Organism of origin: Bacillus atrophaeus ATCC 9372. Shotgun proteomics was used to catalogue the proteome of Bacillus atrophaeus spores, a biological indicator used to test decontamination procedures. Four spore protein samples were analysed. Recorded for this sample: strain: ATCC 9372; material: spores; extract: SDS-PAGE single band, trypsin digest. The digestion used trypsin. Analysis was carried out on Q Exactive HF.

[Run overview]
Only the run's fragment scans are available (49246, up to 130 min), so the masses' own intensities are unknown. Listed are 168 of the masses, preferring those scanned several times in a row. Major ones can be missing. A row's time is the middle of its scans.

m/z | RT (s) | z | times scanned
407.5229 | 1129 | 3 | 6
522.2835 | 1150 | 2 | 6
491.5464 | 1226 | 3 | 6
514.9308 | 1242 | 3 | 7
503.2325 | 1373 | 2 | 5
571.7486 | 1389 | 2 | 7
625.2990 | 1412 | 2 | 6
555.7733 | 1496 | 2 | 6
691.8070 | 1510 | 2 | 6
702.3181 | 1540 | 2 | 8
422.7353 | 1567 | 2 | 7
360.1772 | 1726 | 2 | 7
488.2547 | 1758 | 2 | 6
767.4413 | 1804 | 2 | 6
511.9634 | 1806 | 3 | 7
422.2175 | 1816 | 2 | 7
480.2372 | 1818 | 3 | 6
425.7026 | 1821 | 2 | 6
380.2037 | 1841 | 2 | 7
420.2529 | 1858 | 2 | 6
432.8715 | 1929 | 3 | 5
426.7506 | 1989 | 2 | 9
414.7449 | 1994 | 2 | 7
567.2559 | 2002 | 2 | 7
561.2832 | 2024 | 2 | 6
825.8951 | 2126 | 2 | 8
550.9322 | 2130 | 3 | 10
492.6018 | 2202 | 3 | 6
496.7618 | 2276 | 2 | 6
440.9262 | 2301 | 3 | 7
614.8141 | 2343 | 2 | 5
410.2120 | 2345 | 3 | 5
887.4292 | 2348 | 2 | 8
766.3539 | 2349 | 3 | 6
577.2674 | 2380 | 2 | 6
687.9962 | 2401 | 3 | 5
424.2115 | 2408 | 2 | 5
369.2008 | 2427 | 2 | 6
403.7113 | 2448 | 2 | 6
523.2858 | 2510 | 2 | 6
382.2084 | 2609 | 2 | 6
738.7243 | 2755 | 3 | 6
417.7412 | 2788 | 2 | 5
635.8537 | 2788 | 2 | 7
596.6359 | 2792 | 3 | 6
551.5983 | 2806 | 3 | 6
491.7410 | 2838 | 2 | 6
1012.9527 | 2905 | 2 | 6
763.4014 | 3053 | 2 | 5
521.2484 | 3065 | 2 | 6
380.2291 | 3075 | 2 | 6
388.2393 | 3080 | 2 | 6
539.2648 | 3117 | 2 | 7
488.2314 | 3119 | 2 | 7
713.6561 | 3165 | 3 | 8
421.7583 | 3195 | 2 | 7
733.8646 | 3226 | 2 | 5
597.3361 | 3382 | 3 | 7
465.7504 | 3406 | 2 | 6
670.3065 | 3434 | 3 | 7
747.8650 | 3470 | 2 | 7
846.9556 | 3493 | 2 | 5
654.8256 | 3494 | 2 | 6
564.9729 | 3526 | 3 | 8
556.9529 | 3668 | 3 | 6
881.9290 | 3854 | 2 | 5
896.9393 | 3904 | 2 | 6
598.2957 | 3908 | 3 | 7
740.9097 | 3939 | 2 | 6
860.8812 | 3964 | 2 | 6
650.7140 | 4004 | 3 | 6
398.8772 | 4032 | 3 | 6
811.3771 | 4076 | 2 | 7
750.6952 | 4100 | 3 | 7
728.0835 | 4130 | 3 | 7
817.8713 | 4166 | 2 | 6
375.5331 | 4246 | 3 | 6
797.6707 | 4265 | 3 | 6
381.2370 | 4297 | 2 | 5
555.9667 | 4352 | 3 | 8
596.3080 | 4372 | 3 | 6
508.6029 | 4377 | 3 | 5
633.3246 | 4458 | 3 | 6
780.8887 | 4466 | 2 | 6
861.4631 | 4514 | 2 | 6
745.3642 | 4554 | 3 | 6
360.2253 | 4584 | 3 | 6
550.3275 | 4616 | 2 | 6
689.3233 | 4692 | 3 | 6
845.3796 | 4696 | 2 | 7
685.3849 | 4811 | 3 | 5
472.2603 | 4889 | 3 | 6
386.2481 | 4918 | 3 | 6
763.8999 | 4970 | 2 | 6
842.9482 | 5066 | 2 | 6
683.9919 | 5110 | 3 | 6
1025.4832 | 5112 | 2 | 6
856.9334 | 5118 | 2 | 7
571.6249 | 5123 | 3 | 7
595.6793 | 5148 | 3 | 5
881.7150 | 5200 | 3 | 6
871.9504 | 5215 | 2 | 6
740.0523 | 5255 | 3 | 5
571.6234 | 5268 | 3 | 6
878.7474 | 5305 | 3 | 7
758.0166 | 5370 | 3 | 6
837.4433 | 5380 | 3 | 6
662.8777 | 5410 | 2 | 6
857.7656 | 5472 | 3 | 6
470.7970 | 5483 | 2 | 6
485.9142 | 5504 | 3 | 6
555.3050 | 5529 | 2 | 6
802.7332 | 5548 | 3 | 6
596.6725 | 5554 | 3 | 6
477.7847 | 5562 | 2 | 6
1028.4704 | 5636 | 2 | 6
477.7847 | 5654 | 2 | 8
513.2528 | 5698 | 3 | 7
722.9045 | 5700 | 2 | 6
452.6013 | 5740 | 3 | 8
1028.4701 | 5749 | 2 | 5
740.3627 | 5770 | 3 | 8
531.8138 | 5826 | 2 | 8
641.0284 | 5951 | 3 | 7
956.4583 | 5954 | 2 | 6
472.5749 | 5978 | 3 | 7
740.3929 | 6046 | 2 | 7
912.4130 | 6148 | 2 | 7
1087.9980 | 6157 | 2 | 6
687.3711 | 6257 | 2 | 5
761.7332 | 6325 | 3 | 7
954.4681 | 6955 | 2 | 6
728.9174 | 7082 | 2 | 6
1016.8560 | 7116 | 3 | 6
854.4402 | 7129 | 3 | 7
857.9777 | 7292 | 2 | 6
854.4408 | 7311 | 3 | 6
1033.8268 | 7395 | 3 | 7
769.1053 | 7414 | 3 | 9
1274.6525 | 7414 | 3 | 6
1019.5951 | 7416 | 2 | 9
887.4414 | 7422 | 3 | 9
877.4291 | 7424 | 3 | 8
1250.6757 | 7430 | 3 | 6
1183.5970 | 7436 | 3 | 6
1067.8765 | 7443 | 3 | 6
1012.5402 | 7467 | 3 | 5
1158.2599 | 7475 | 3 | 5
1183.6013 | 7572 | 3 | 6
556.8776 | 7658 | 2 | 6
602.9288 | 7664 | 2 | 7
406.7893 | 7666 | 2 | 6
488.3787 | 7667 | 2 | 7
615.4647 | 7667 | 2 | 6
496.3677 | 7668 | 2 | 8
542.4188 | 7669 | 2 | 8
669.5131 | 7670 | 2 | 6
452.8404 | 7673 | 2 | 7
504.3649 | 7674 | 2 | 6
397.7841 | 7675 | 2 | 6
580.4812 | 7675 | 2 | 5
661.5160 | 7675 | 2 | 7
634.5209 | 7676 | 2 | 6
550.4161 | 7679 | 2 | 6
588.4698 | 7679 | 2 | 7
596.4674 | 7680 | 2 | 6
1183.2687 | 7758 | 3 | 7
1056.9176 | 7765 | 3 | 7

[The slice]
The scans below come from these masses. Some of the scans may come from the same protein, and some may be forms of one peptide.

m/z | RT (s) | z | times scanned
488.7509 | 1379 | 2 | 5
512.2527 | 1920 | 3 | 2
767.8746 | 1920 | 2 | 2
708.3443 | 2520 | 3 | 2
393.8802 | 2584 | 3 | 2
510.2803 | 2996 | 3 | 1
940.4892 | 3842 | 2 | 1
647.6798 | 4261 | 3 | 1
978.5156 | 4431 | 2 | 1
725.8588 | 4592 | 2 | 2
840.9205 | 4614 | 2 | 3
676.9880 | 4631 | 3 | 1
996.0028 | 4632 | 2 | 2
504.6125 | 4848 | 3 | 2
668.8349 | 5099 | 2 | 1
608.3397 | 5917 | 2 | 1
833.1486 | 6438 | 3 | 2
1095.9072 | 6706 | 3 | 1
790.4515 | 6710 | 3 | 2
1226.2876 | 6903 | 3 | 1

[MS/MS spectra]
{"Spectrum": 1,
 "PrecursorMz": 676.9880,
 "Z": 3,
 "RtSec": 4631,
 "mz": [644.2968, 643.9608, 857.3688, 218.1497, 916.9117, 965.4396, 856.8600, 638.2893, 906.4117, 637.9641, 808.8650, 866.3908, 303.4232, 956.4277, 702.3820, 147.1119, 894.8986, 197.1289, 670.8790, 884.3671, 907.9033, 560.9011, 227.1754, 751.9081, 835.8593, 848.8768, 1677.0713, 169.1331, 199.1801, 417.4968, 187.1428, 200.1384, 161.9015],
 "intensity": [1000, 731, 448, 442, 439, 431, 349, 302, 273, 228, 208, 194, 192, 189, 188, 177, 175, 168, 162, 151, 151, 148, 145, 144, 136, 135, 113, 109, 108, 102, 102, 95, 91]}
Suggested sequence: VPTDKIAITGSVESMEDAK with a calcium ion in place of two protons (+37.947 Da) (unlocalised), 0.40 / none of these, 0.60
Protein: Iron hydroxamate-binding lipoprotein (BATR1942_19455, A0ABM5M3R6), if the peptide is right
Peak labels:
147.1119: y1
169.1331: a2
197.1289: b2
200.1384: y2-H2O
218.1497: y2
643.9608: y18³⁺
644.2968: y18³⁺+i
808.8650: y15²⁺
848.8768: b16²⁺
866.3908: y16²⁺
906.4117: b17²⁺
907.9033: y17-H2O²⁺
916.9117: y17²⁺
956.4277: y18-H2O²⁺
965.4396: y18²⁺

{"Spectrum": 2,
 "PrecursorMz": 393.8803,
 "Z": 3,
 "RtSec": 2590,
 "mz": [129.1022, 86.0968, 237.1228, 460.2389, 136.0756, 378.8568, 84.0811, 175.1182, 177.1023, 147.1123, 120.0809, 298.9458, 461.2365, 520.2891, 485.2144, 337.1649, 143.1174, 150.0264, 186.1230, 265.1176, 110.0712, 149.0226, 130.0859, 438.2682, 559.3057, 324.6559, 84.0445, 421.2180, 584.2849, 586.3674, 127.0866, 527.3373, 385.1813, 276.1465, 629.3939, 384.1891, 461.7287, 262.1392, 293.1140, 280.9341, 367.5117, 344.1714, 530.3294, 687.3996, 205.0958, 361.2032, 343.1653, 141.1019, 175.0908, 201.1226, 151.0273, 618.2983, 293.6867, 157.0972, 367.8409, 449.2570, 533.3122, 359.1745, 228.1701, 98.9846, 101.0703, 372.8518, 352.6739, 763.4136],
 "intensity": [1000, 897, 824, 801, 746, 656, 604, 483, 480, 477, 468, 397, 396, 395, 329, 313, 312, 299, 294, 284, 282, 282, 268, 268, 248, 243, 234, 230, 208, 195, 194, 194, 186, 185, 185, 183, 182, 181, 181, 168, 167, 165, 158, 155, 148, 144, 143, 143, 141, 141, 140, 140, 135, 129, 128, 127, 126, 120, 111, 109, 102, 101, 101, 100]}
Suggested sequence: TYEVKVPTDK, 0.99
Protein: Iron hydroxamate-binding lipoprotein (BATR1942_19455, A0ABM5M3R6)
Peak labels:
84.0445: immonium E-H2O
84.0811: immonium K-NH3
129.1022: y1-H2O
130.0859: y1-NH3
136.0756: immonium Y
147.1123: y1
237.1228: a2
262.1392: y2
265.1176: b2
449.2570: y8-H2O²⁺
460.2389: y4
559.3057: y5
687.3996: y6

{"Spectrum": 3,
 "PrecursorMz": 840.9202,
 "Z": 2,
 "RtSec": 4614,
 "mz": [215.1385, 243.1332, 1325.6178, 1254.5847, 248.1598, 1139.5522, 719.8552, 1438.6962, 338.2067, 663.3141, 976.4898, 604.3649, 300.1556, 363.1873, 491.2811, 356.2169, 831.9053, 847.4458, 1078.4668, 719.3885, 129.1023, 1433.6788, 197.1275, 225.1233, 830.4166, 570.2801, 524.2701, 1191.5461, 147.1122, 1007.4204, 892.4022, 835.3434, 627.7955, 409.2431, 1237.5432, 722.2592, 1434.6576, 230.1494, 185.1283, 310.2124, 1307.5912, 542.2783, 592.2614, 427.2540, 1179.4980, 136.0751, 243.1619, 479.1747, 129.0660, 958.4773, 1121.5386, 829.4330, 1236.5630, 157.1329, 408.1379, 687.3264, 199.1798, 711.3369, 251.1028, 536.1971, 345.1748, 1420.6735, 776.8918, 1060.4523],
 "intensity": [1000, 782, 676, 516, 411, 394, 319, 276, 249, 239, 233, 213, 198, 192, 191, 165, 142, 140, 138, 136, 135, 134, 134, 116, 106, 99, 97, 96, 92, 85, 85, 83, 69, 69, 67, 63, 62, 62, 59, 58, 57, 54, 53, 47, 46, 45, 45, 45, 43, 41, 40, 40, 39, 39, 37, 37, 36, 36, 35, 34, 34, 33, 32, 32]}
Suggested sequence: EIIADYEQDLKDTK, 0.99
Protein: Iron hydroxamate-binding lipoprotein (BATR1942_19455, A0ABM5M3R6)
Peak labels:
129.1023: y1-H2O
136.0751: immonium Y
147.1122: y1
157.1329: int. IA-CO
185.1283: int. IA
215.1385: a2
225.1233: b2-H2O
230.1494: y2-H2O
243.1332: b2
248.1598: y2
300.1556: int. IAD
338.2067: b3-H2O
345.1748: y3-H2O
356.2169: b3
363.1873: y3
408.1379: int. DYE
409.2431: b4-H2O
427.2540: b4
479.1747: int. ADYE
491.2811: y4
524.2701: b5-H2O
536.1971: int. DYEQ
542.2783: b5
570.2801: y9²⁺
604.3649: y5
627.7955: y10²⁺
663.3141: y11²⁺
687.3264: b6-H2O
711.3369: y12-NH3²⁺
719.3885: y6
719.8552: y12²⁺
829.4330: y7-H2O
830.4166: y7-NH3
831.9053: p-H2O²⁺
847.4458: y7
958.4773: y8-H2O
976.4898: y8
1060.4523: b9-NH3
1121.5386: y9-H2O
1139.5522: y9
1236.5630: y10-H2O
1237.5432: y10-NH3
1254.5847: y10
1307.5912: y11-H2O
1325.6178: y11
1420.6735: y12-H2O
1433.6788: b12
1438.6962: y12

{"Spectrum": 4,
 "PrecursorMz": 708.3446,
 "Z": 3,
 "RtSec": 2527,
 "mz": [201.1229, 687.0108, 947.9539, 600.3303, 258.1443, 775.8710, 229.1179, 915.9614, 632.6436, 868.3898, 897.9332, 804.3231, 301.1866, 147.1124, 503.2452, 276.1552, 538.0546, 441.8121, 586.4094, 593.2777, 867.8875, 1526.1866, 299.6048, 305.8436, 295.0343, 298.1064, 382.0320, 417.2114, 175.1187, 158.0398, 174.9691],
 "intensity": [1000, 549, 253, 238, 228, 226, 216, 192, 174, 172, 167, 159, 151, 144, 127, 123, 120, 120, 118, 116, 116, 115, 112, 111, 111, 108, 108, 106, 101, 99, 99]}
Suggested sequence: DITDKATSTGEKM(ox)EPNIEK, 0.90
Protein: Iron hydroxamate-binding lipoprotein (BATR1942_19455, A0ABM5M3R6)
Peak labels:
147.1124: y1
201.1229: a2
229.1179: b2
258.1443: y2-H2O
276.1552: y2
301.1866: int. KAT
600.3303: y5
687.0108: p-CH4SO³⁺
775.8710: y14²⁺
867.8875: b16²⁺
868.3898: b16²⁺+i
915.9614: y17-CH4SO²⁺
947.9539: y17²⁺

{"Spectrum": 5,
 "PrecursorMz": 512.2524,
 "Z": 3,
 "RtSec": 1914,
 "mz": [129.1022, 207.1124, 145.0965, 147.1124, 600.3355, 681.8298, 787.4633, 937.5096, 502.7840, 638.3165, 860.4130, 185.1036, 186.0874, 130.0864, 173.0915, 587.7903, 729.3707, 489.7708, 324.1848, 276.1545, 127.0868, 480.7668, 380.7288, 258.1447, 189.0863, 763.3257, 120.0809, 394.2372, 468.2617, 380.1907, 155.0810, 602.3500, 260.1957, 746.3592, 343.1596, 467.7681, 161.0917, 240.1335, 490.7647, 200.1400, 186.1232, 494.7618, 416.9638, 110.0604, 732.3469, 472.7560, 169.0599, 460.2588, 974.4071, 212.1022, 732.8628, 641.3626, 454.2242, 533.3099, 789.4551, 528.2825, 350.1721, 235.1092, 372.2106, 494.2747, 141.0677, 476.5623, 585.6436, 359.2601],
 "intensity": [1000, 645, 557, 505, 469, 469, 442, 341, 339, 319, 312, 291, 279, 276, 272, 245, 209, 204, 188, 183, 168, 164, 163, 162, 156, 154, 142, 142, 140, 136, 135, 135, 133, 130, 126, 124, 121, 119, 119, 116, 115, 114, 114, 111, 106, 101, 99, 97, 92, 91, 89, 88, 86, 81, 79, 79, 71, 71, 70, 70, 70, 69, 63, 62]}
Compared with scan 4, this peptide measures about 588.28 Da lighter. The peaks in common include that scan's y1, y2 and y5.
Suggested sequence: ATSTGEKMEPNIEK, 0.99
Protein: Iron hydroxamate-binding lipoprotein (BATR1942_19455, A0ABM5M3R6)
Peak labels:
129.1022: y1-H2O
130.0864: y1-NH3
145.0965: a2
147.1124: y1
155.0810: b2-H2O
173.0915: b2
258.1447: y2-H2O
276.1545: y2
343.1596: b4-H2O
372.2106: y3-NH3
494.7618: y8²⁺
587.7903: y10²⁺
600.3355: y5
638.3165: y11²⁺
681.8298: y12²⁺
729.3707: y6
732.3469: y13²⁺
860.4130: y7

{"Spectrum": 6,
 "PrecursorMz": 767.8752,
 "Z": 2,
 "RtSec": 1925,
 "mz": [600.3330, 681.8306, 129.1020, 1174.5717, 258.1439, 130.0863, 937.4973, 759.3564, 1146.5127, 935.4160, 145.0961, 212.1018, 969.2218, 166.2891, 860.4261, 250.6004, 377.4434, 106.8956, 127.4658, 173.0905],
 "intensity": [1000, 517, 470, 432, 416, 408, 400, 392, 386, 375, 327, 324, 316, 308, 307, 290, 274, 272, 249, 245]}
The same neutral mass as scan 5, in a different charge state and at about the same time. Recurring here: scan 5's b2, y5, y7 and y12²⁺.
Suggested sequence: ATSTGEKMEPNIEK, 0.90
Protein: Iron hydroxamate-binding lipoprotein (BATR1942_19455, A0ABM5M3R6)
Peak labels:
129.1020: y1-H2O
130.0863: y1-NH3
145.0961: a2
173.0905: b2
212.1018: int. PN
258.1439: y2-H2O
600.3330: y5
681.8306: y12²⁺
759.3564: p-NH3²⁺
860.4261: y7
935.4160: b9
1146.5127: b11
1174.5717: y10

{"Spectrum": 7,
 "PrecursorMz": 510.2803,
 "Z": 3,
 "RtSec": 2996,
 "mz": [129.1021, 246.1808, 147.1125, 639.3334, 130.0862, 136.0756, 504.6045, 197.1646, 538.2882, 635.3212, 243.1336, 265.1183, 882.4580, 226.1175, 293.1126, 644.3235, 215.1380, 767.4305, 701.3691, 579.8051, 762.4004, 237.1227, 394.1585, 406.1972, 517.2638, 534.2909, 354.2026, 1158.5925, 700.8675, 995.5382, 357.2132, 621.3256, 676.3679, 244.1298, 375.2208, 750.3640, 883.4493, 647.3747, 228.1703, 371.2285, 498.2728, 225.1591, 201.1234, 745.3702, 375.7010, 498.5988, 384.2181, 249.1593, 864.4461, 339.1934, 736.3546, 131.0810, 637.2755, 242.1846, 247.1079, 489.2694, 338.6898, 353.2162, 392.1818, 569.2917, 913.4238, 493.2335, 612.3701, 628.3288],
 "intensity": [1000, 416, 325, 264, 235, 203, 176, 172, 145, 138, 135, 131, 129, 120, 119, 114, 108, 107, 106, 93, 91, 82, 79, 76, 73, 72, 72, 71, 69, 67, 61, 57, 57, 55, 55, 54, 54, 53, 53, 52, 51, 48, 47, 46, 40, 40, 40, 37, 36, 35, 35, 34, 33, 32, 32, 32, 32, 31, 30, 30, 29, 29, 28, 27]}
Suggested sequence: KIEYLDKTYEVK, 0.99
Protein: Iron hydroxamate-binding lipoprotein (BATR1942_19455, A0ABM5M3R6)
Peak labels:
129.1021: y1-H2O
130.0862: y1-NH3
136.0756: immonium Y
147.1125: y1
215.1380: int. IE-CO
225.1591: b2-NH3
228.1703: y2-H2O
237.1227: int. TY-CO
242.1846: b2
243.1336: int. IE
244.1298: int. DK
246.1808: y2
247.1079: int. TY-H2O
265.1183: int. TY
293.1126: int. EY
353.2162: b3-H2O
354.2026: b3-NH3
357.2132: y3-H2O
371.2285: b3
375.2208: y3
375.7010: y6-NH3²⁺
384.2181: y6²⁺
392.1818: int. YLD
394.1585: int. TYE
406.1972: int. IEY
489.2694: y8-H2O²⁺
498.2728: y8²⁺
504.6045: p-NH3³⁺
517.2638: b4-NH3
534.2909: b4
538.2882: y4
569.2917: b9-NH3²⁺
579.8051: y9²⁺
621.3256: y5-H2O
635.3212: y10-H2O²⁺
639.3334: y5
644.3235: y10²⁺
647.3747: b5
700.8675: y11²⁺
701.3691: y11²⁺+i
745.3702: b6-NH3
762.4004: b6
767.4305: y6
864.4461: y7-H2O
882.4580: y7
995.5382: y8
1158.5925: y9

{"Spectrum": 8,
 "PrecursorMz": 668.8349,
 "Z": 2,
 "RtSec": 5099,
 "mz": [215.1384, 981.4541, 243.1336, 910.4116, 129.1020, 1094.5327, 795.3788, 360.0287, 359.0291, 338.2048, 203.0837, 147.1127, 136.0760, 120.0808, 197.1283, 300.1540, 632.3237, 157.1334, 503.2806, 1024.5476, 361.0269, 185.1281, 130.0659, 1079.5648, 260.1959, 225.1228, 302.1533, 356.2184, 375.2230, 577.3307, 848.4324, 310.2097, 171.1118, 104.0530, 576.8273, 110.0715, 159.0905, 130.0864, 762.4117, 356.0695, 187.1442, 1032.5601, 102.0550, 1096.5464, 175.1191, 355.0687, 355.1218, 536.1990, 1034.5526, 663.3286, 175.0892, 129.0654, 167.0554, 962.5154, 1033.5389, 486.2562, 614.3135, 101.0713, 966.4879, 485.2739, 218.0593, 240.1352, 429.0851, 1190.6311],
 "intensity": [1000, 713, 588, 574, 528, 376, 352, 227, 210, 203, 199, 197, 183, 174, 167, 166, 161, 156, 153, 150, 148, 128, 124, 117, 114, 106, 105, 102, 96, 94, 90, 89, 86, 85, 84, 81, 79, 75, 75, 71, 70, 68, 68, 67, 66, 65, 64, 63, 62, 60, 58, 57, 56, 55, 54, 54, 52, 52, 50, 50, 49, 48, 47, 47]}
Relative to scan 3, the neutral mass is about 344.17 Da lighter. Recurring here: scan 3's b2, b3 and y1. Shifted by that mass: that scan's y5 to 260.1959 (y2 here), y6 to 375.2230 (y3 here), y7 to 503.2806 (y4 here), y8 to 632.3237 (y5 here), y9 to 795.3788 (y6 here).
Suggested sequence: EIIADYEQDLK, 0.99
Protein: Iron hydroxamate-binding lipoprotein (BATR1942_19455, A0ABM5M3R6)
Peak labels:
101.0713: immonium Q
102.0550: a1
129.1020: y1-H2O
130.0864: y1-NH3
136.0760: immonium Y
147.1127: y1
157.1334: int. IA-CO
185.1281: int. IA
215.1384: a2
225.1228: b2-H2O
243.1336: b2
260.1959: y2
300.1540: int. IAD
338.2048: b3-H2O
356.2184: b3
375.2230: y3
485.2739: y4-H2O
486.2562: y4-NH3
503.2806: y4
536.1990: int. DYEQ
614.3135: y5-H2O
632.3237: y5
795.3788: y6
910.4116: y7
981.4541: y8
1094.5327: y9

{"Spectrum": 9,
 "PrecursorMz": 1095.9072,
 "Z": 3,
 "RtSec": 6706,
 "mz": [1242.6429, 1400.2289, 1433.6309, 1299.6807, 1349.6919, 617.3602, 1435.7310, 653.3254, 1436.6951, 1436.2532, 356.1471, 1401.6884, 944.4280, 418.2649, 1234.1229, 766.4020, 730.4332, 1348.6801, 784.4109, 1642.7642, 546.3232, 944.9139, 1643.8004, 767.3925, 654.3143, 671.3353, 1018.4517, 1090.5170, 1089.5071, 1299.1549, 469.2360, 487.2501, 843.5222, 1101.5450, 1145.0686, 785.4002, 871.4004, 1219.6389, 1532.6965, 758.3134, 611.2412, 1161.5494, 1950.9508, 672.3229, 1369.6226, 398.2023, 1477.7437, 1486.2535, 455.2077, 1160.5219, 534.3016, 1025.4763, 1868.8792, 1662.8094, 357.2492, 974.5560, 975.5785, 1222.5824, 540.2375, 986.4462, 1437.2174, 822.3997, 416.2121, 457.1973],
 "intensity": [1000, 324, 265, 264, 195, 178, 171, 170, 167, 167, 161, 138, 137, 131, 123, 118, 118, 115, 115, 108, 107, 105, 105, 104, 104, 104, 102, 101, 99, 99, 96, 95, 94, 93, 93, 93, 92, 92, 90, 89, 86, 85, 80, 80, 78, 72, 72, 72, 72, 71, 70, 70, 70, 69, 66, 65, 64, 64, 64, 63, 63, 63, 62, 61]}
Suggested sequence: LSNTATTIPVSHISSNWKENMMLLAQLTGK, 0.90
Protein: Iron hydroxamate-binding lipoprotein (BATR1942_19455, A0ABM5M3R6)
Peak labels:
398.2023: b4-H2O
416.2121: b4
418.2649: y4
469.2360: b5-H2O
487.2501: b5
534.3016: int. PVSHI
546.3232: y5
617.3602: y6
671.3353: b7-H2O
672.3229: b7-NH3
730.4332: y7
784.4109: b8-H2O
785.4002: b8-NH3
843.5222: y8
974.5560: y9
1219.6389: y11
1234.1229: y22-NH3²⁺
1242.6429: y22²⁺
1299.1549: y23²⁺
1348.6801: y12
1349.6919: y24²⁺
1400.2289: y25²⁺
1435.7310: y26²⁺
1477.7437: y27-NH3²⁺
1486.2535: y27²⁺
1950.9508: y17

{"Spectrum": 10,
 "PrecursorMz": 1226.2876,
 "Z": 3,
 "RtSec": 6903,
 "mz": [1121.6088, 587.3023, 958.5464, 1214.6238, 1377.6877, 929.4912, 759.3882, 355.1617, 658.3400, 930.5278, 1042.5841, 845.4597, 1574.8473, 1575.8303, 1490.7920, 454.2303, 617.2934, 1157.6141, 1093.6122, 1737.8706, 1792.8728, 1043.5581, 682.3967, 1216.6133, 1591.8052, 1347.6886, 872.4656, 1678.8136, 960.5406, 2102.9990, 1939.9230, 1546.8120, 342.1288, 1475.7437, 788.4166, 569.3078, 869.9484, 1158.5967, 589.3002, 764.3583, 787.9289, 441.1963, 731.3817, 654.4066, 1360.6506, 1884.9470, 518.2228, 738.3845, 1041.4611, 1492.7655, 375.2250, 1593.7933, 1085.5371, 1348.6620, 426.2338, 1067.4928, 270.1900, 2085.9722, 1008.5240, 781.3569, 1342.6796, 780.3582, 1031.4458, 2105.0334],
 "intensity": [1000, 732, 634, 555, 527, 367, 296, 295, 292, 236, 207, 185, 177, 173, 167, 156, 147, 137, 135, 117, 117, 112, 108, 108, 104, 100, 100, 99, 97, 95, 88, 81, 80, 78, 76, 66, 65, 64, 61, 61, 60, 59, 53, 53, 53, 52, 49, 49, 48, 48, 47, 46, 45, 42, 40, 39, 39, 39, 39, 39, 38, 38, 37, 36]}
Suggested sequence: IRQGNIYIYPEQVYFNSTLYGDLGLTAPDEVK, 0.99
Protein: Iron hydroxamate-binding lipoprotein (BATR1942_19455, A0ABM5M3R6)
Peak labels:
270.1900: b2
342.1288: int. PDE
355.1617: int. PEQ
375.2250: y3
441.1963: int. PDEV
454.2303: int. PEQV
518.2228: int. YPEQ
569.3078: b5
587.3023: y5
617.2934: int. PEQVY
654.4066: a6
658.3400: y6
682.3967: b6
738.3845: b12²⁺
759.3882: y7
764.3583: int. PEQVYF
787.9289: b13²⁺
845.4597: b7
872.4656: y8
929.4912: y9
958.5464: b8
1042.5841: y10
1085.5371: b18-NH3²⁺
1093.6122: a9
1121.6088: b9
1157.6141: y11
1214.6238: y12
1347.6886: b11
1360.6506: y13-NH3
1377.6877: y13
1475.7437: b12
1490.7920: y14
1574.8473: b13
1591.8052: y15
1737.8706: b14
1792.8728: y17
1884.9470: b15
2085.9722: y19-NH3
2102.9990: y19

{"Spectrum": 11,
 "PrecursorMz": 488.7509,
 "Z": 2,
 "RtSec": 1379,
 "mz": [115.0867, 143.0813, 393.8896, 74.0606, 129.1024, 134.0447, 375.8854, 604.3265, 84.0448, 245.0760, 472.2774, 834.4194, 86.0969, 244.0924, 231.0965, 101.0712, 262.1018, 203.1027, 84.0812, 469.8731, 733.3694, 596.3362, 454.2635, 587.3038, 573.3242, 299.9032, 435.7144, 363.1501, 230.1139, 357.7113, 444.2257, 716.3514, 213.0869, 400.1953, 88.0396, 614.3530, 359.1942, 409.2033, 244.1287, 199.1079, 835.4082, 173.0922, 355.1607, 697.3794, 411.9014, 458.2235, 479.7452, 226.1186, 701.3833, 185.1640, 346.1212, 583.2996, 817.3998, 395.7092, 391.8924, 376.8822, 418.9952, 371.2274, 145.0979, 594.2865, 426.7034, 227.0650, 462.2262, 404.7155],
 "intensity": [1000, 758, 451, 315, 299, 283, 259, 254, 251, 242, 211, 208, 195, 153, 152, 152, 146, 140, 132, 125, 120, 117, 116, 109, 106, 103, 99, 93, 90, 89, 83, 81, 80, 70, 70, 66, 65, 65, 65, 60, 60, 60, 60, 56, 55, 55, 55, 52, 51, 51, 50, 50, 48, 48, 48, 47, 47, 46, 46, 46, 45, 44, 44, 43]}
Suggested sequence: AATEKLTQD, 0.99
Protein: Iron hydroxamate-binding lipoprotein (BATR1942_19455, A0ABM5M3R6)
Peak labels:
74.0606: immonium T
84.0448: immonium E-H2O
84.0812: immonium K-NH3
86.0969: immonium L/I
88.0396: immonium D
101.0712: immonium Q
115.0867: a2
134.0447: y1
143.0813: b2
145.0979: int. AT-CO
173.0922: int. AT
203.1027: int. TE-CO
213.0869: int. TE-H2O
226.1186: b3-H2O
230.1139: int. TQ
231.0965: int. TE
244.0924: y2-H2O
244.1287: b3
245.0760: y2-NH3
262.1018: y2
346.1212: y3-NH3
355.1607: b4-H2O
359.1942: int. TEK
363.1501: y3
371.2274: int. EKL
409.2033: y7-NH3²⁺
444.2257: y8-H2O²⁺
458.2235: y4-H2O
472.2774: int. TEKL
479.7452: p-H2O²⁺
587.3038: y5-NH3
596.3362: b6-H2O
604.3265: y5
614.3530: b6
716.3514: y6-NH3
733.3694: y6
817.3998: y7-NH3
834.4194: y7

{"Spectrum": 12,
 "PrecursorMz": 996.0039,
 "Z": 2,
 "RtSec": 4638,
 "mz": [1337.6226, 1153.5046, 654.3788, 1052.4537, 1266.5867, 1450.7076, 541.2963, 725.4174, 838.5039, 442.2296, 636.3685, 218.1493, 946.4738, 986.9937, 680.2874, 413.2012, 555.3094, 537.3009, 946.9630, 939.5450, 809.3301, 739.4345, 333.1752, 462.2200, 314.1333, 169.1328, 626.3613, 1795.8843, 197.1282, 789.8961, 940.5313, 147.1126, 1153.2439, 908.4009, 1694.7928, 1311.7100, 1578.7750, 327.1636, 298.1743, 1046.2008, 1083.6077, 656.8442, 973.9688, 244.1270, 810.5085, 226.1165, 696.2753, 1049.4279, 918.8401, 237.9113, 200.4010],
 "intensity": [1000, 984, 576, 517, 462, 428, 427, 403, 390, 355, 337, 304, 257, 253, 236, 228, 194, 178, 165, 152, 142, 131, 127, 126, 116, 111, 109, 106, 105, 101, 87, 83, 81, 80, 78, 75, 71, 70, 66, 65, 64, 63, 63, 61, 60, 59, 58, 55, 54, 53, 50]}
Suggested sequence: VPTDKIAITGSVESMEDAK, 0.99
Protein: Iron hydroxamate-binding lipoprotein (BATR1942_19455, A0ABM5M3R6)
Peak labels:
147.1126: y1
169.1328: a2
197.1282: b2
218.1493: y2
244.1270: int. DK
298.1743: b3
314.1333: int. PTD
333.1752: y3
413.2012: b4
442.2296: int. PTDK
462.2200: y4
541.2963: b5
555.3094: int. PTDKI
636.3685: b6-H2O
654.3788: b6
680.2874: y6
725.4174: b7
789.8961: y15²⁺
809.3301: y7
810.5085: a8
838.5039: b8
908.4009: y8
939.5450: b9
946.4738: y18²⁺
986.9937: p-H2O²⁺
1052.4537: y10
1083.6077: b11
1153.5046: y11
1266.5867: y12
1311.7100: b13
1337.6226: y13
1450.7076: y14

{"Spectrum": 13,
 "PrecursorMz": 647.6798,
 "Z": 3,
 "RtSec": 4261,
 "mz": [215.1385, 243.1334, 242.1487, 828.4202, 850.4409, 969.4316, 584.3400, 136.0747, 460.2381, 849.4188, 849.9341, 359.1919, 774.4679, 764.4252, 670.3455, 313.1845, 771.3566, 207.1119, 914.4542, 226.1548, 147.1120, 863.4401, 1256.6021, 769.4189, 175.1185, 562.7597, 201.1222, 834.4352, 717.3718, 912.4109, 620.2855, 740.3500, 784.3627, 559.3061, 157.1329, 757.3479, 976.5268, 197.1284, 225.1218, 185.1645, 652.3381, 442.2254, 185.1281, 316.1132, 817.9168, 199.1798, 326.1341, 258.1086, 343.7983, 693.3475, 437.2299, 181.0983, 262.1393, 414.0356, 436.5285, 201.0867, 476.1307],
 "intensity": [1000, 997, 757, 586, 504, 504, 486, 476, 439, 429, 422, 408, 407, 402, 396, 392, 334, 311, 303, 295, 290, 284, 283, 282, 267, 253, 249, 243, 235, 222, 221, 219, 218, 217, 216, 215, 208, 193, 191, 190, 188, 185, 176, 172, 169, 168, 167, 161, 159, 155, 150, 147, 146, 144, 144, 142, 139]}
Against scan 2, the neutral mass is about 761.40 Da heavier. The peaks in common include that scan's y1, y2, y4 and y5.
Suggested sequence: IEYLDKTYEVKVPTDK, 0.90
Protein: Iron hydroxamate-binding lipoprotein (BATR1942_19455, A0ABM5M3R6)
Peak labels:
136.0747: immonium Y
147.1120: y1
215.1385: a2
225.1218: b2-H2O
243.1334: b2
262.1393: y2
442.2254: y4-H2O
460.2381: y4
559.3061: y5
849.9341: y14²⁺
850.4409: y14²⁺+i
863.4401: b7
914.4542: y15²⁺
Further peaks fit a co-eluting peptide: SFRYTEQGPVGLLTDKK (3+, m/z 647.01): y7 774.4679, b6 784.3627, b7 912.4109, b8 969.4316

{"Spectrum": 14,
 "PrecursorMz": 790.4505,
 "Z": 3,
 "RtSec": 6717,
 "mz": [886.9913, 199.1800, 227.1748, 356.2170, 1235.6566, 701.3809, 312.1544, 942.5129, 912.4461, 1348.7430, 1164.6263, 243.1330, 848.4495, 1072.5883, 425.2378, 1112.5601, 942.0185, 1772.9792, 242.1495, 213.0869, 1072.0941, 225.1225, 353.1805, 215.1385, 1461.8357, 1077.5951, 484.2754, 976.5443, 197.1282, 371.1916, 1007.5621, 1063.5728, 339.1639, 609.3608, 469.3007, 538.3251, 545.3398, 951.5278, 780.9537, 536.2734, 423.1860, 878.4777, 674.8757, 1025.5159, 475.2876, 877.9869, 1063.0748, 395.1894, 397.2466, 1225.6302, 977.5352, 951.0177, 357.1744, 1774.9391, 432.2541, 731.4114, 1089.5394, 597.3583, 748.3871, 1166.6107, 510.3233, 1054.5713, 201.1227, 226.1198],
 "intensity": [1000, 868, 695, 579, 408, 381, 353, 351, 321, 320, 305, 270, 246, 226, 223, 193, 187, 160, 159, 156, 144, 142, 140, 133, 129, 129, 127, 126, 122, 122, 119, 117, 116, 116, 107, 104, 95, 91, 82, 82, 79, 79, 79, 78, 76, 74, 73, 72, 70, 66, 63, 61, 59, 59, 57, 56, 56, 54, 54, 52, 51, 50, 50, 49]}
Suggested sequence: ILELQPDVILASTKFPENTIK, 0.99
Protein: Iron hydroxamate-binding lipoprotein (BATR1942_19455, A0ABM5M3R6)
Peak labels:
197.1282: int. TI-H2O
199.1800: a2
213.0869: int. PD
215.1385: int. TI
225.1225: int. LE-H2O
226.1198: int. QP
227.1748: b2
242.1495: int. LQ
243.1330: int. LE
312.1544: int. PDV
353.1805: int. ELQ-H2O
356.2170: b3
371.1916: int. ELQ
425.2378: int. PDVI
469.3007: b4
475.2876: y4
484.2754: int. LELQ
538.3251: int. PDVIL
597.3583: b5
609.3608: int. PDVILA
674.8757: y12²⁺
701.3809: y6
731.4114: y13²⁺
780.9537: y14²⁺
848.4495: y7
877.9869: y16-H2O²⁺
878.4777: y16-NH3²⁺
886.9913: y16²⁺
942.0185: y17-H2O²⁺
942.5129: y17-NH3²⁺
951.0177: y17²⁺
951.5278: y17²⁺+i
976.5443: y8
1007.5621: y18²⁺
1063.0748: y19-H2O²⁺
1063.5728: y19-NH3²⁺
1072.0941: y19²⁺
1072.5883: y19²⁺+i
1077.5951: y9
1164.6263: y10
1235.6566: y11
1348.7430: y12
1461.8357: y13
1772.9792: y16

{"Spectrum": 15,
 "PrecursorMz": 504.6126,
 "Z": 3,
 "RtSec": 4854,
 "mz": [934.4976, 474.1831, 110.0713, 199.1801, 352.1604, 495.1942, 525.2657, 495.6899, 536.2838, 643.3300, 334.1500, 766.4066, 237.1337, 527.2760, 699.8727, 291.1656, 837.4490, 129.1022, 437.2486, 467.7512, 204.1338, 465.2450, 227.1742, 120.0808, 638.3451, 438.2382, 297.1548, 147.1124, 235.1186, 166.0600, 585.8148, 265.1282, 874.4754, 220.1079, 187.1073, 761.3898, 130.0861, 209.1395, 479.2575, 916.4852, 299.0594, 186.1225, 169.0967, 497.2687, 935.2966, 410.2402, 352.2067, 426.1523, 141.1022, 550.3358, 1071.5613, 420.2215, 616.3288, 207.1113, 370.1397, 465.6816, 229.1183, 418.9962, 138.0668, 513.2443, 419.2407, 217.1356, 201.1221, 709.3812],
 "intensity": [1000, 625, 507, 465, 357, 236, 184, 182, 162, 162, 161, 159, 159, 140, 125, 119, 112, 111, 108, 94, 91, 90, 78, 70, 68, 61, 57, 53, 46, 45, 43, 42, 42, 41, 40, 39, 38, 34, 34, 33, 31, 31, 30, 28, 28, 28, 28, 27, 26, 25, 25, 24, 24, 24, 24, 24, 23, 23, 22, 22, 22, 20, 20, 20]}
Suggested sequence: LLDVHPAGAISFSGK, 0.99
Protein: Iron hydroxamate-binding lipoprotein (BATR1942_19455, A0ABM5M3R6)
Peak labels:
110.0713: immonium H
120.0808: immonium F
129.1022: y1-H2O
130.0861: y1-NH3
141.1022: int. PA-CO
147.1124: y1
169.0967: int. PA
186.1225: y2-H2O
187.1073: y2-NH3
199.1801: a2
201.1221: int. IS
204.1338: y2
209.1395: int. VH-CO
227.1742: b2
229.1183: int. LD
235.1186: int. HP
237.1337: int. VH
291.1656: y3
297.1548: int. PAGA
352.1604: int. DVH
410.2402: int. PAGAI
420.2215: y4-H2O
438.2382: y4
465.2450: int. LDVH
467.7512: y10²⁺
497.2687: int. PAGAIS
525.2657: y5
527.2760: y11-H2O²⁺
536.2838: y11²⁺
585.8148: y12²⁺
638.3451: y6
643.3300: y13²⁺
699.8727: y14²⁺
709.3812: y7
766.4066: y8
837.4490: y9
874.4754: b9
916.4852: y10-H2O
934.4976: y10
1071.5613: y11

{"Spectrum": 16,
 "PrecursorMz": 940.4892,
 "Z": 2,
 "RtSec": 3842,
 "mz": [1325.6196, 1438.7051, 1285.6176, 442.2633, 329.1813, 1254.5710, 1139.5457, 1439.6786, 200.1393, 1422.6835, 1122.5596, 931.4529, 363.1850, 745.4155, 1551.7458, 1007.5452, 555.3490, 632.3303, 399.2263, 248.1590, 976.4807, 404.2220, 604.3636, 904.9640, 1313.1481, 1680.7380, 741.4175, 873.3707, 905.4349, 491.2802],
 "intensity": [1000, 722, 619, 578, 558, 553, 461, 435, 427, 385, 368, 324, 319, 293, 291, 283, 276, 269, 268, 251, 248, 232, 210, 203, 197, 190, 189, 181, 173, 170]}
Compared with scan 3, this peptide measures about 199.14 Da heavier. Shared peaks include scan 3's y3, y4, y5, y8, y9, y10, y11 and y12. Moved by the same mass: that scan's b2 to 442.2633 (b4 here), b3 to 555.3490 (b5 here), b5 to 741.4175 (b7 here).
Suggested sequence: AKEIIADYEQDLKDTK, 0.99
Protein: Iron hydroxamate-binding lipoprotein (BATR1942_19455, A0ABM5M3R6)
Peak labels:
200.1393: b2
248.1590: y2
329.1813: b3
363.1850: y3
442.2633: b4
491.2802: y4
555.3490: b5
604.3636: y5
741.4175: b7
904.9640: y15²⁺
976.4807: y8
1139.5457: y9
1254.5710: y10
1325.6196: y11
1438.7051: y12
Further peaks fit a co-eluting peptide: AKEEHYDYVILDTAGR (2+, m/z 940.46): y4 404.2220, y6 632.3303, y7 745.4155, b7 873.3707, y9 1007.5452, y13 1551.7458

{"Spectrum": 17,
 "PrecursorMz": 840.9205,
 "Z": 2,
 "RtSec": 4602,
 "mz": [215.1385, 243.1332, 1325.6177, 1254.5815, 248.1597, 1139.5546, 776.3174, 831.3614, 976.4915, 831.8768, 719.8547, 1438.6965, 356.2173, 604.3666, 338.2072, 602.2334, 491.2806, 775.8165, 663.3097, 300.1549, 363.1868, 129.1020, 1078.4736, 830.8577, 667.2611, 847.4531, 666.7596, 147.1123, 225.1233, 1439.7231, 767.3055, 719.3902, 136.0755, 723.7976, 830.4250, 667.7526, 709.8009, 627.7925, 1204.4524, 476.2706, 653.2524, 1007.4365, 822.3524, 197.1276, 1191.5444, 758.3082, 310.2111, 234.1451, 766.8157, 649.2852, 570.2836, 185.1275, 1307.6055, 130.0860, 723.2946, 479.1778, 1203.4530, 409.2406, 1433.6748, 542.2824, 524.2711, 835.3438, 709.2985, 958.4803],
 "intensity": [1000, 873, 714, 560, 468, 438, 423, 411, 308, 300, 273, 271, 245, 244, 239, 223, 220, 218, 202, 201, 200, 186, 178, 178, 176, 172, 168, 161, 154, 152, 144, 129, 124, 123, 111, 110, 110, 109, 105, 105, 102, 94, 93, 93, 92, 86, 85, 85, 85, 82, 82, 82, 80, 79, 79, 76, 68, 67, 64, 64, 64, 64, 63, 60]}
The same precursor as scan 3 and at about the same time. Shared peaks include that scan's y9, y9²⁺, y10, y10²⁺, y11, y11²⁺, y12 and y12²⁺.
Suggested sequence: EIIADYEQDLKDTK, 0.99
Protein: Iron hydroxamate-binding lipoprotein (BATR1942_19455, A0ABM5M3R6)
Peak labels:
129.1020: y1-H2O
130.0860: y1-NH3
136.0755: immonium Y
147.1123: y1
185.1275: int. IA
215.1385: a2
225.1233: b2-H2O
243.1332: b2
248.1597: y2
300.1549: int. IAD
338.2072: b3-H2O
356.2173: b3
363.1868: y3
409.2406: b4-H2O
479.1778: int. ADYE
491.2806: y4
524.2711: b5-H2O
542.2824: b5
570.2836: y9²⁺
604.3666: y5
627.7925: y10²⁺
663.3097: y11²⁺
719.3902: y6
719.8547: y12²⁺
830.4250: y7-NH3
847.4531: y7
958.4803: y8-H2O
976.4915: y8
1139.5546: y9
1254.5815: y10
1307.6055: y11-H2O
1325.6177: y11
1433.6748: b12
1438.6965: y12

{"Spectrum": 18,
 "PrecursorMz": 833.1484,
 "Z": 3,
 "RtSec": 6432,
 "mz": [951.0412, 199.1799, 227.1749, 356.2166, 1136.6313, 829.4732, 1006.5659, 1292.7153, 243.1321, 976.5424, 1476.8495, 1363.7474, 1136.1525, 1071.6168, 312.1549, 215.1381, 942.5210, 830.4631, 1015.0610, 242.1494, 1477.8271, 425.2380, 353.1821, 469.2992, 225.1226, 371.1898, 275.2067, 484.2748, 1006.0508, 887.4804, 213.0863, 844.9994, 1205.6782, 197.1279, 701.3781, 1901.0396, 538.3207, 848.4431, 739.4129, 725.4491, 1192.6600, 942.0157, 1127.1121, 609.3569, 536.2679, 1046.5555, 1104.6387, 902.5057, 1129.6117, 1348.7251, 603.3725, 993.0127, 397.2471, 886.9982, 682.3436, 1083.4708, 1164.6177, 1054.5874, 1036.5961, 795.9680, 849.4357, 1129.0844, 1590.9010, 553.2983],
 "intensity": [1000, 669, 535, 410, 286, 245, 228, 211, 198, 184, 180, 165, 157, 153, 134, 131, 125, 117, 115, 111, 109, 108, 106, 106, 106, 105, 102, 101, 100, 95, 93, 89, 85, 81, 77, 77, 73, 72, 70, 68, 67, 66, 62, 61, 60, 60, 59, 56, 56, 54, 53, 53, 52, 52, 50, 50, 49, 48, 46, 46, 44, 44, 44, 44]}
Compared with scan 14, this peptide measures about 128.09 Da heavier. The peaks in common include scan 14's b2, b3 and b4. Moved by the same mass: scan 14's y4 to 603.3725 (y5 here), y6 to 829.4732 (y7 here), y7 to 976.5424 (y8 here), y8 to 1104.6387 (y9 here), y9 to 1205.6782 (y10 here).
Suggested sequence: ILELQPDVILASTKFPENTIKK, 0.99
Protein: Iron hydroxamate-binding lipoprotein (BATR1942_19455, A0ABM5M3R6)
Peak labels:
197.1279: int. TI-H2O
199.1799: a2
213.0863: int. PD
215.1381: int. TI
225.1226: int. LE-H2O
227.1749: b2
242.1494: int. LQ
243.1321: int. LE
275.2067: y2
312.1549: int. PDV
353.1821: int. ELQ-H2O
356.2166: b3
371.1898: int. ELQ
425.2380: int. PDVI
469.2992: b4
484.2748: int. LELQ
538.3207: int. PDVIL
603.3725: y5
609.3569: int. PDVILA
829.4732: y7
844.9994: y15²⁺
902.5057: y16²⁺
942.5210: y17-NH3²⁺
951.0412: y17²⁺
976.5424: y8
1006.0508: y18-H2O²⁺
1006.5659: y18-NH3²⁺
1015.0610: y18²⁺
1046.5555: b19-H2O²⁺
1071.6168: y19²⁺
1104.6387: y9
1127.1121: y20-H2O²⁺
1136.1525: y20²⁺
1192.6600: y21²⁺
1205.6782: y10
1292.7153: y11
1363.7474: y12
1476.8495: y13
1901.0396: y17

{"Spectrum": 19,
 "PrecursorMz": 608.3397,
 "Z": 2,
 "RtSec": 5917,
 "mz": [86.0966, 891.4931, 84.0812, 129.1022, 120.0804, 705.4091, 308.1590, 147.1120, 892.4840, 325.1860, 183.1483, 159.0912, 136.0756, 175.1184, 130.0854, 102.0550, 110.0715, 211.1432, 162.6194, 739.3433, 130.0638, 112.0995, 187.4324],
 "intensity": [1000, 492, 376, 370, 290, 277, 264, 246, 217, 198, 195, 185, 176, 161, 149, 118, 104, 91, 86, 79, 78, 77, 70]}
Suggested sequence: NPIWSSLTAVK, 0.75 / none of these, 0.25
Protein: Iron hydroxamate-binding lipoprotein (BATR1942_19455, A0ABM5M3R6), if the peptide is right
Peak labels:
84.0812: immonium K-NH3
86.0966: immonium L/I
129.1022: y1-H2O
130.0854: y1-NH3
147.1120: y1
159.0912: immonium W
183.1483: int. PI-CO
211.1432: int. PI
308.1590: b3-NH3
325.1860: b3
705.4091: y7
891.4931: y8

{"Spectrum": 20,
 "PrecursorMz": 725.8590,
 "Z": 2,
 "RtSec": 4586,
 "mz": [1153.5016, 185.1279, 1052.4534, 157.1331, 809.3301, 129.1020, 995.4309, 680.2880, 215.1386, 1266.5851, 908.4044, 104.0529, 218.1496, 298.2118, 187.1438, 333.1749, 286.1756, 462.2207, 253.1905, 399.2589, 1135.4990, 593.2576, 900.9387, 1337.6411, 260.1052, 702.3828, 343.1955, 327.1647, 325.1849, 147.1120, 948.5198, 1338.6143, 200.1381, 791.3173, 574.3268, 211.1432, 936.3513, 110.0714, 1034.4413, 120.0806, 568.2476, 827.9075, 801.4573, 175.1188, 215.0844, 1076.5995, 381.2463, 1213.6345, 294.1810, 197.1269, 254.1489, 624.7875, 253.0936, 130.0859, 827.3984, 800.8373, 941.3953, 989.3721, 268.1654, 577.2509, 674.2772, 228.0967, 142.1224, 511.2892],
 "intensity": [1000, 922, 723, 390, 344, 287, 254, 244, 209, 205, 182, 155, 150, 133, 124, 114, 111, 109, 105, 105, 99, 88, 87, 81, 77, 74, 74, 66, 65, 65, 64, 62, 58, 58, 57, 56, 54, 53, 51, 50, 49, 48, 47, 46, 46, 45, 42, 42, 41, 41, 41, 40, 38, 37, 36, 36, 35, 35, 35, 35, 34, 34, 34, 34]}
Against scan 12, the neutral mass is about 540.29 Da lighter. Shared peaks include that scan's y3, y4, y6, y7, y8, y10, y11 and y12. Moved by the same mass: scan 12's b7 to 185.1279 (b2 here), b8 to 298.2118 (b3 here), b9 to 399.2589 (b4 here).
Suggested sequence: IAITGSVESMEDAK, 0.99
Protein: Iron hydroxamate-binding lipoprotein (BATR1942_19455, A0ABM5M3R6)
Peak labels:
104.0529: immonium M
129.1020: y1-H2O
130.0859: y1-NH3
147.1120: y1
157.1331: a2
185.1279: b2
187.1438: int. IT-CO
197.1269: int. IT-H2O
200.1381: y2-H2O
215.1386: int. IT
218.1496: y2
268.1654: int. AIT-H2O
286.1756: int. AIT
298.2118: b3
333.1749: y3
343.1955: int. AITG
381.2463: b4-H2O
399.2589: b4
462.2207: y4
568.2476: y11-H2O²⁺
577.2509: y11²⁺
593.2576: y5
624.7875: y12-H2O²⁺
680.2880: y6
791.3173: y7-H2O
809.3301: y7
908.4044: y8
995.4309: y9
1034.4413: y10-H2O
1052.4534: y10
1135.4990: y11-H2O
1153.5016: y11
1266.5851: y12

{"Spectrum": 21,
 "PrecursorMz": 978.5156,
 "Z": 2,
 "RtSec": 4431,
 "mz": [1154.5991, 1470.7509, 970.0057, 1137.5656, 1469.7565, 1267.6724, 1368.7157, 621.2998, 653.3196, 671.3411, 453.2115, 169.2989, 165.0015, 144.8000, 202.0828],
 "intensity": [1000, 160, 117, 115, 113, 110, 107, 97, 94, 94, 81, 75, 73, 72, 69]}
Suggested sequence: LSNTATTIPVSHISSNWK, 0.90
Protein: Iron hydroxamate-binding lipoprotein (BATR1942_19455, A0ABM5M3R6)
Peak labels:
202.0828: int. SN
621.2998: y5
671.3411: b7-H2O
970.0057: p-NH3²⁺
1137.5656: y10-NH3
1154.5991: y10
1267.6724: y11
1368.7157: y12
1469.7565: y13
1470.7509: y13+i

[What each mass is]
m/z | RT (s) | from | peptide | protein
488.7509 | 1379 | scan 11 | AATEKLTQD | Iron hydroxamate-binding lipoprotein (A0ABM5M3R6)
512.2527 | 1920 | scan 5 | ATSTGEKMEPNIEK | Iron hydroxamate-binding lipoprotein (A0ABM5M3R6)
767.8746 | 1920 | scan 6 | ATSTGEKMEPNIEK | Iron hydroxamate-binding lipoprotein (A0ABM5M3R6)
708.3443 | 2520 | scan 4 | DITDKATSTGEKM(ox)EPNIEK | Iron hydroxamate-binding lipoprotein (A0ABM5M3R6)
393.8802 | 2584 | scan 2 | TYEVKVPTDK | Iron hydroxamate-binding lipoprotein (A0ABM5M3R6)
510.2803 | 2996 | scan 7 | KIEYLDKTYEVK | Iron hydroxamate-binding lipoprotein (A0ABM5M3R6)
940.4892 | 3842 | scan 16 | AKEIIADYEQDLKDTK | Iron hydroxamate-binding lipoprotein (A0ABM5M3R6)
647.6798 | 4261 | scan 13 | IEYLDKTYEVKVPTDK | Iron hydroxamate-binding lipoprotein (A0ABM5M3R6)
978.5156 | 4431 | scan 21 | LSNTATTIPVSHISSNWK | Iron hydroxamate-binding lipoprotein (A0ABM5M3R6)
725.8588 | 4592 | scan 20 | IAITGSVESMEDAK | Iron hydroxamate-binding lipoprotein (A0ABM5M3R6)
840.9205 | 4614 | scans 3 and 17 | EIIADYEQDLKDTK | Iron hydroxamate-binding lipoprotein (A0ABM5M3R6)
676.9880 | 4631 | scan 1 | VPTDKIAITGSVESMEDAK with a calcium ion in place of two protons (+37.947 Da); the site is not settled (only a guess) | Iron hydroxamate-binding lipoprotein (A0ABM5M3R6), if the peptide is right
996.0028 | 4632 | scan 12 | VPTDKIAITGSVESMEDAK | Iron hydroxamate-binding lipoprotein (A0ABM5M3R6)
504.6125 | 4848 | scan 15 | LLDVHPAGAISFSGK | Iron hydroxamate-binding lipoprotein (A0ABM5M3R6)
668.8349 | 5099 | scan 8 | EIIADYEQDLK | Iron hydroxamate-binding lipoprotein (A0ABM5M3R6)
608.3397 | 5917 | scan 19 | NPIWSSLTAVK (uncertain) | Iron hydroxamate-binding lipoprotein (A0ABM5M3R6), if the peptide is right
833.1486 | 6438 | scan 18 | ILELQPDVILASTKFPENTIKK | Iron hydroxamate-binding lipoprotein (A0ABM5M3R6)
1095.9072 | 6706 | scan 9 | LSNTATTIPVSHISSNWKENMMLLAQLTGK | Iron hydroxamate-binding lipoprotein (A0ABM5M3R6)
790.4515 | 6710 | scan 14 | ILELQPDVILASTKFPENTIK | Iron hydroxamate-binding lipoprotein (A0ABM5M3R6)
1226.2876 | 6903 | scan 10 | IRQGNIYIYPEQVYFNSTLYGDLGLTAPDEVK | Iron hydroxamate-binding lipoprotein (A0ABM5M3R6)

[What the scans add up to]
- Scans 2, 3, 4, 5, 6, 7, 8, 9, 10, 11, 12, 13, 14, 15, 16, 17, 18, 20 and 21: 17 peptides of Iron hydroxamate-binding lipoprotein (BATR1942_19455, A0ABM5M3R6). These scans cover residues 40-85, 92-162, 166-181, 198-229 and 309-317 of its 317 residues. Scans 1 and 19 may belong here too.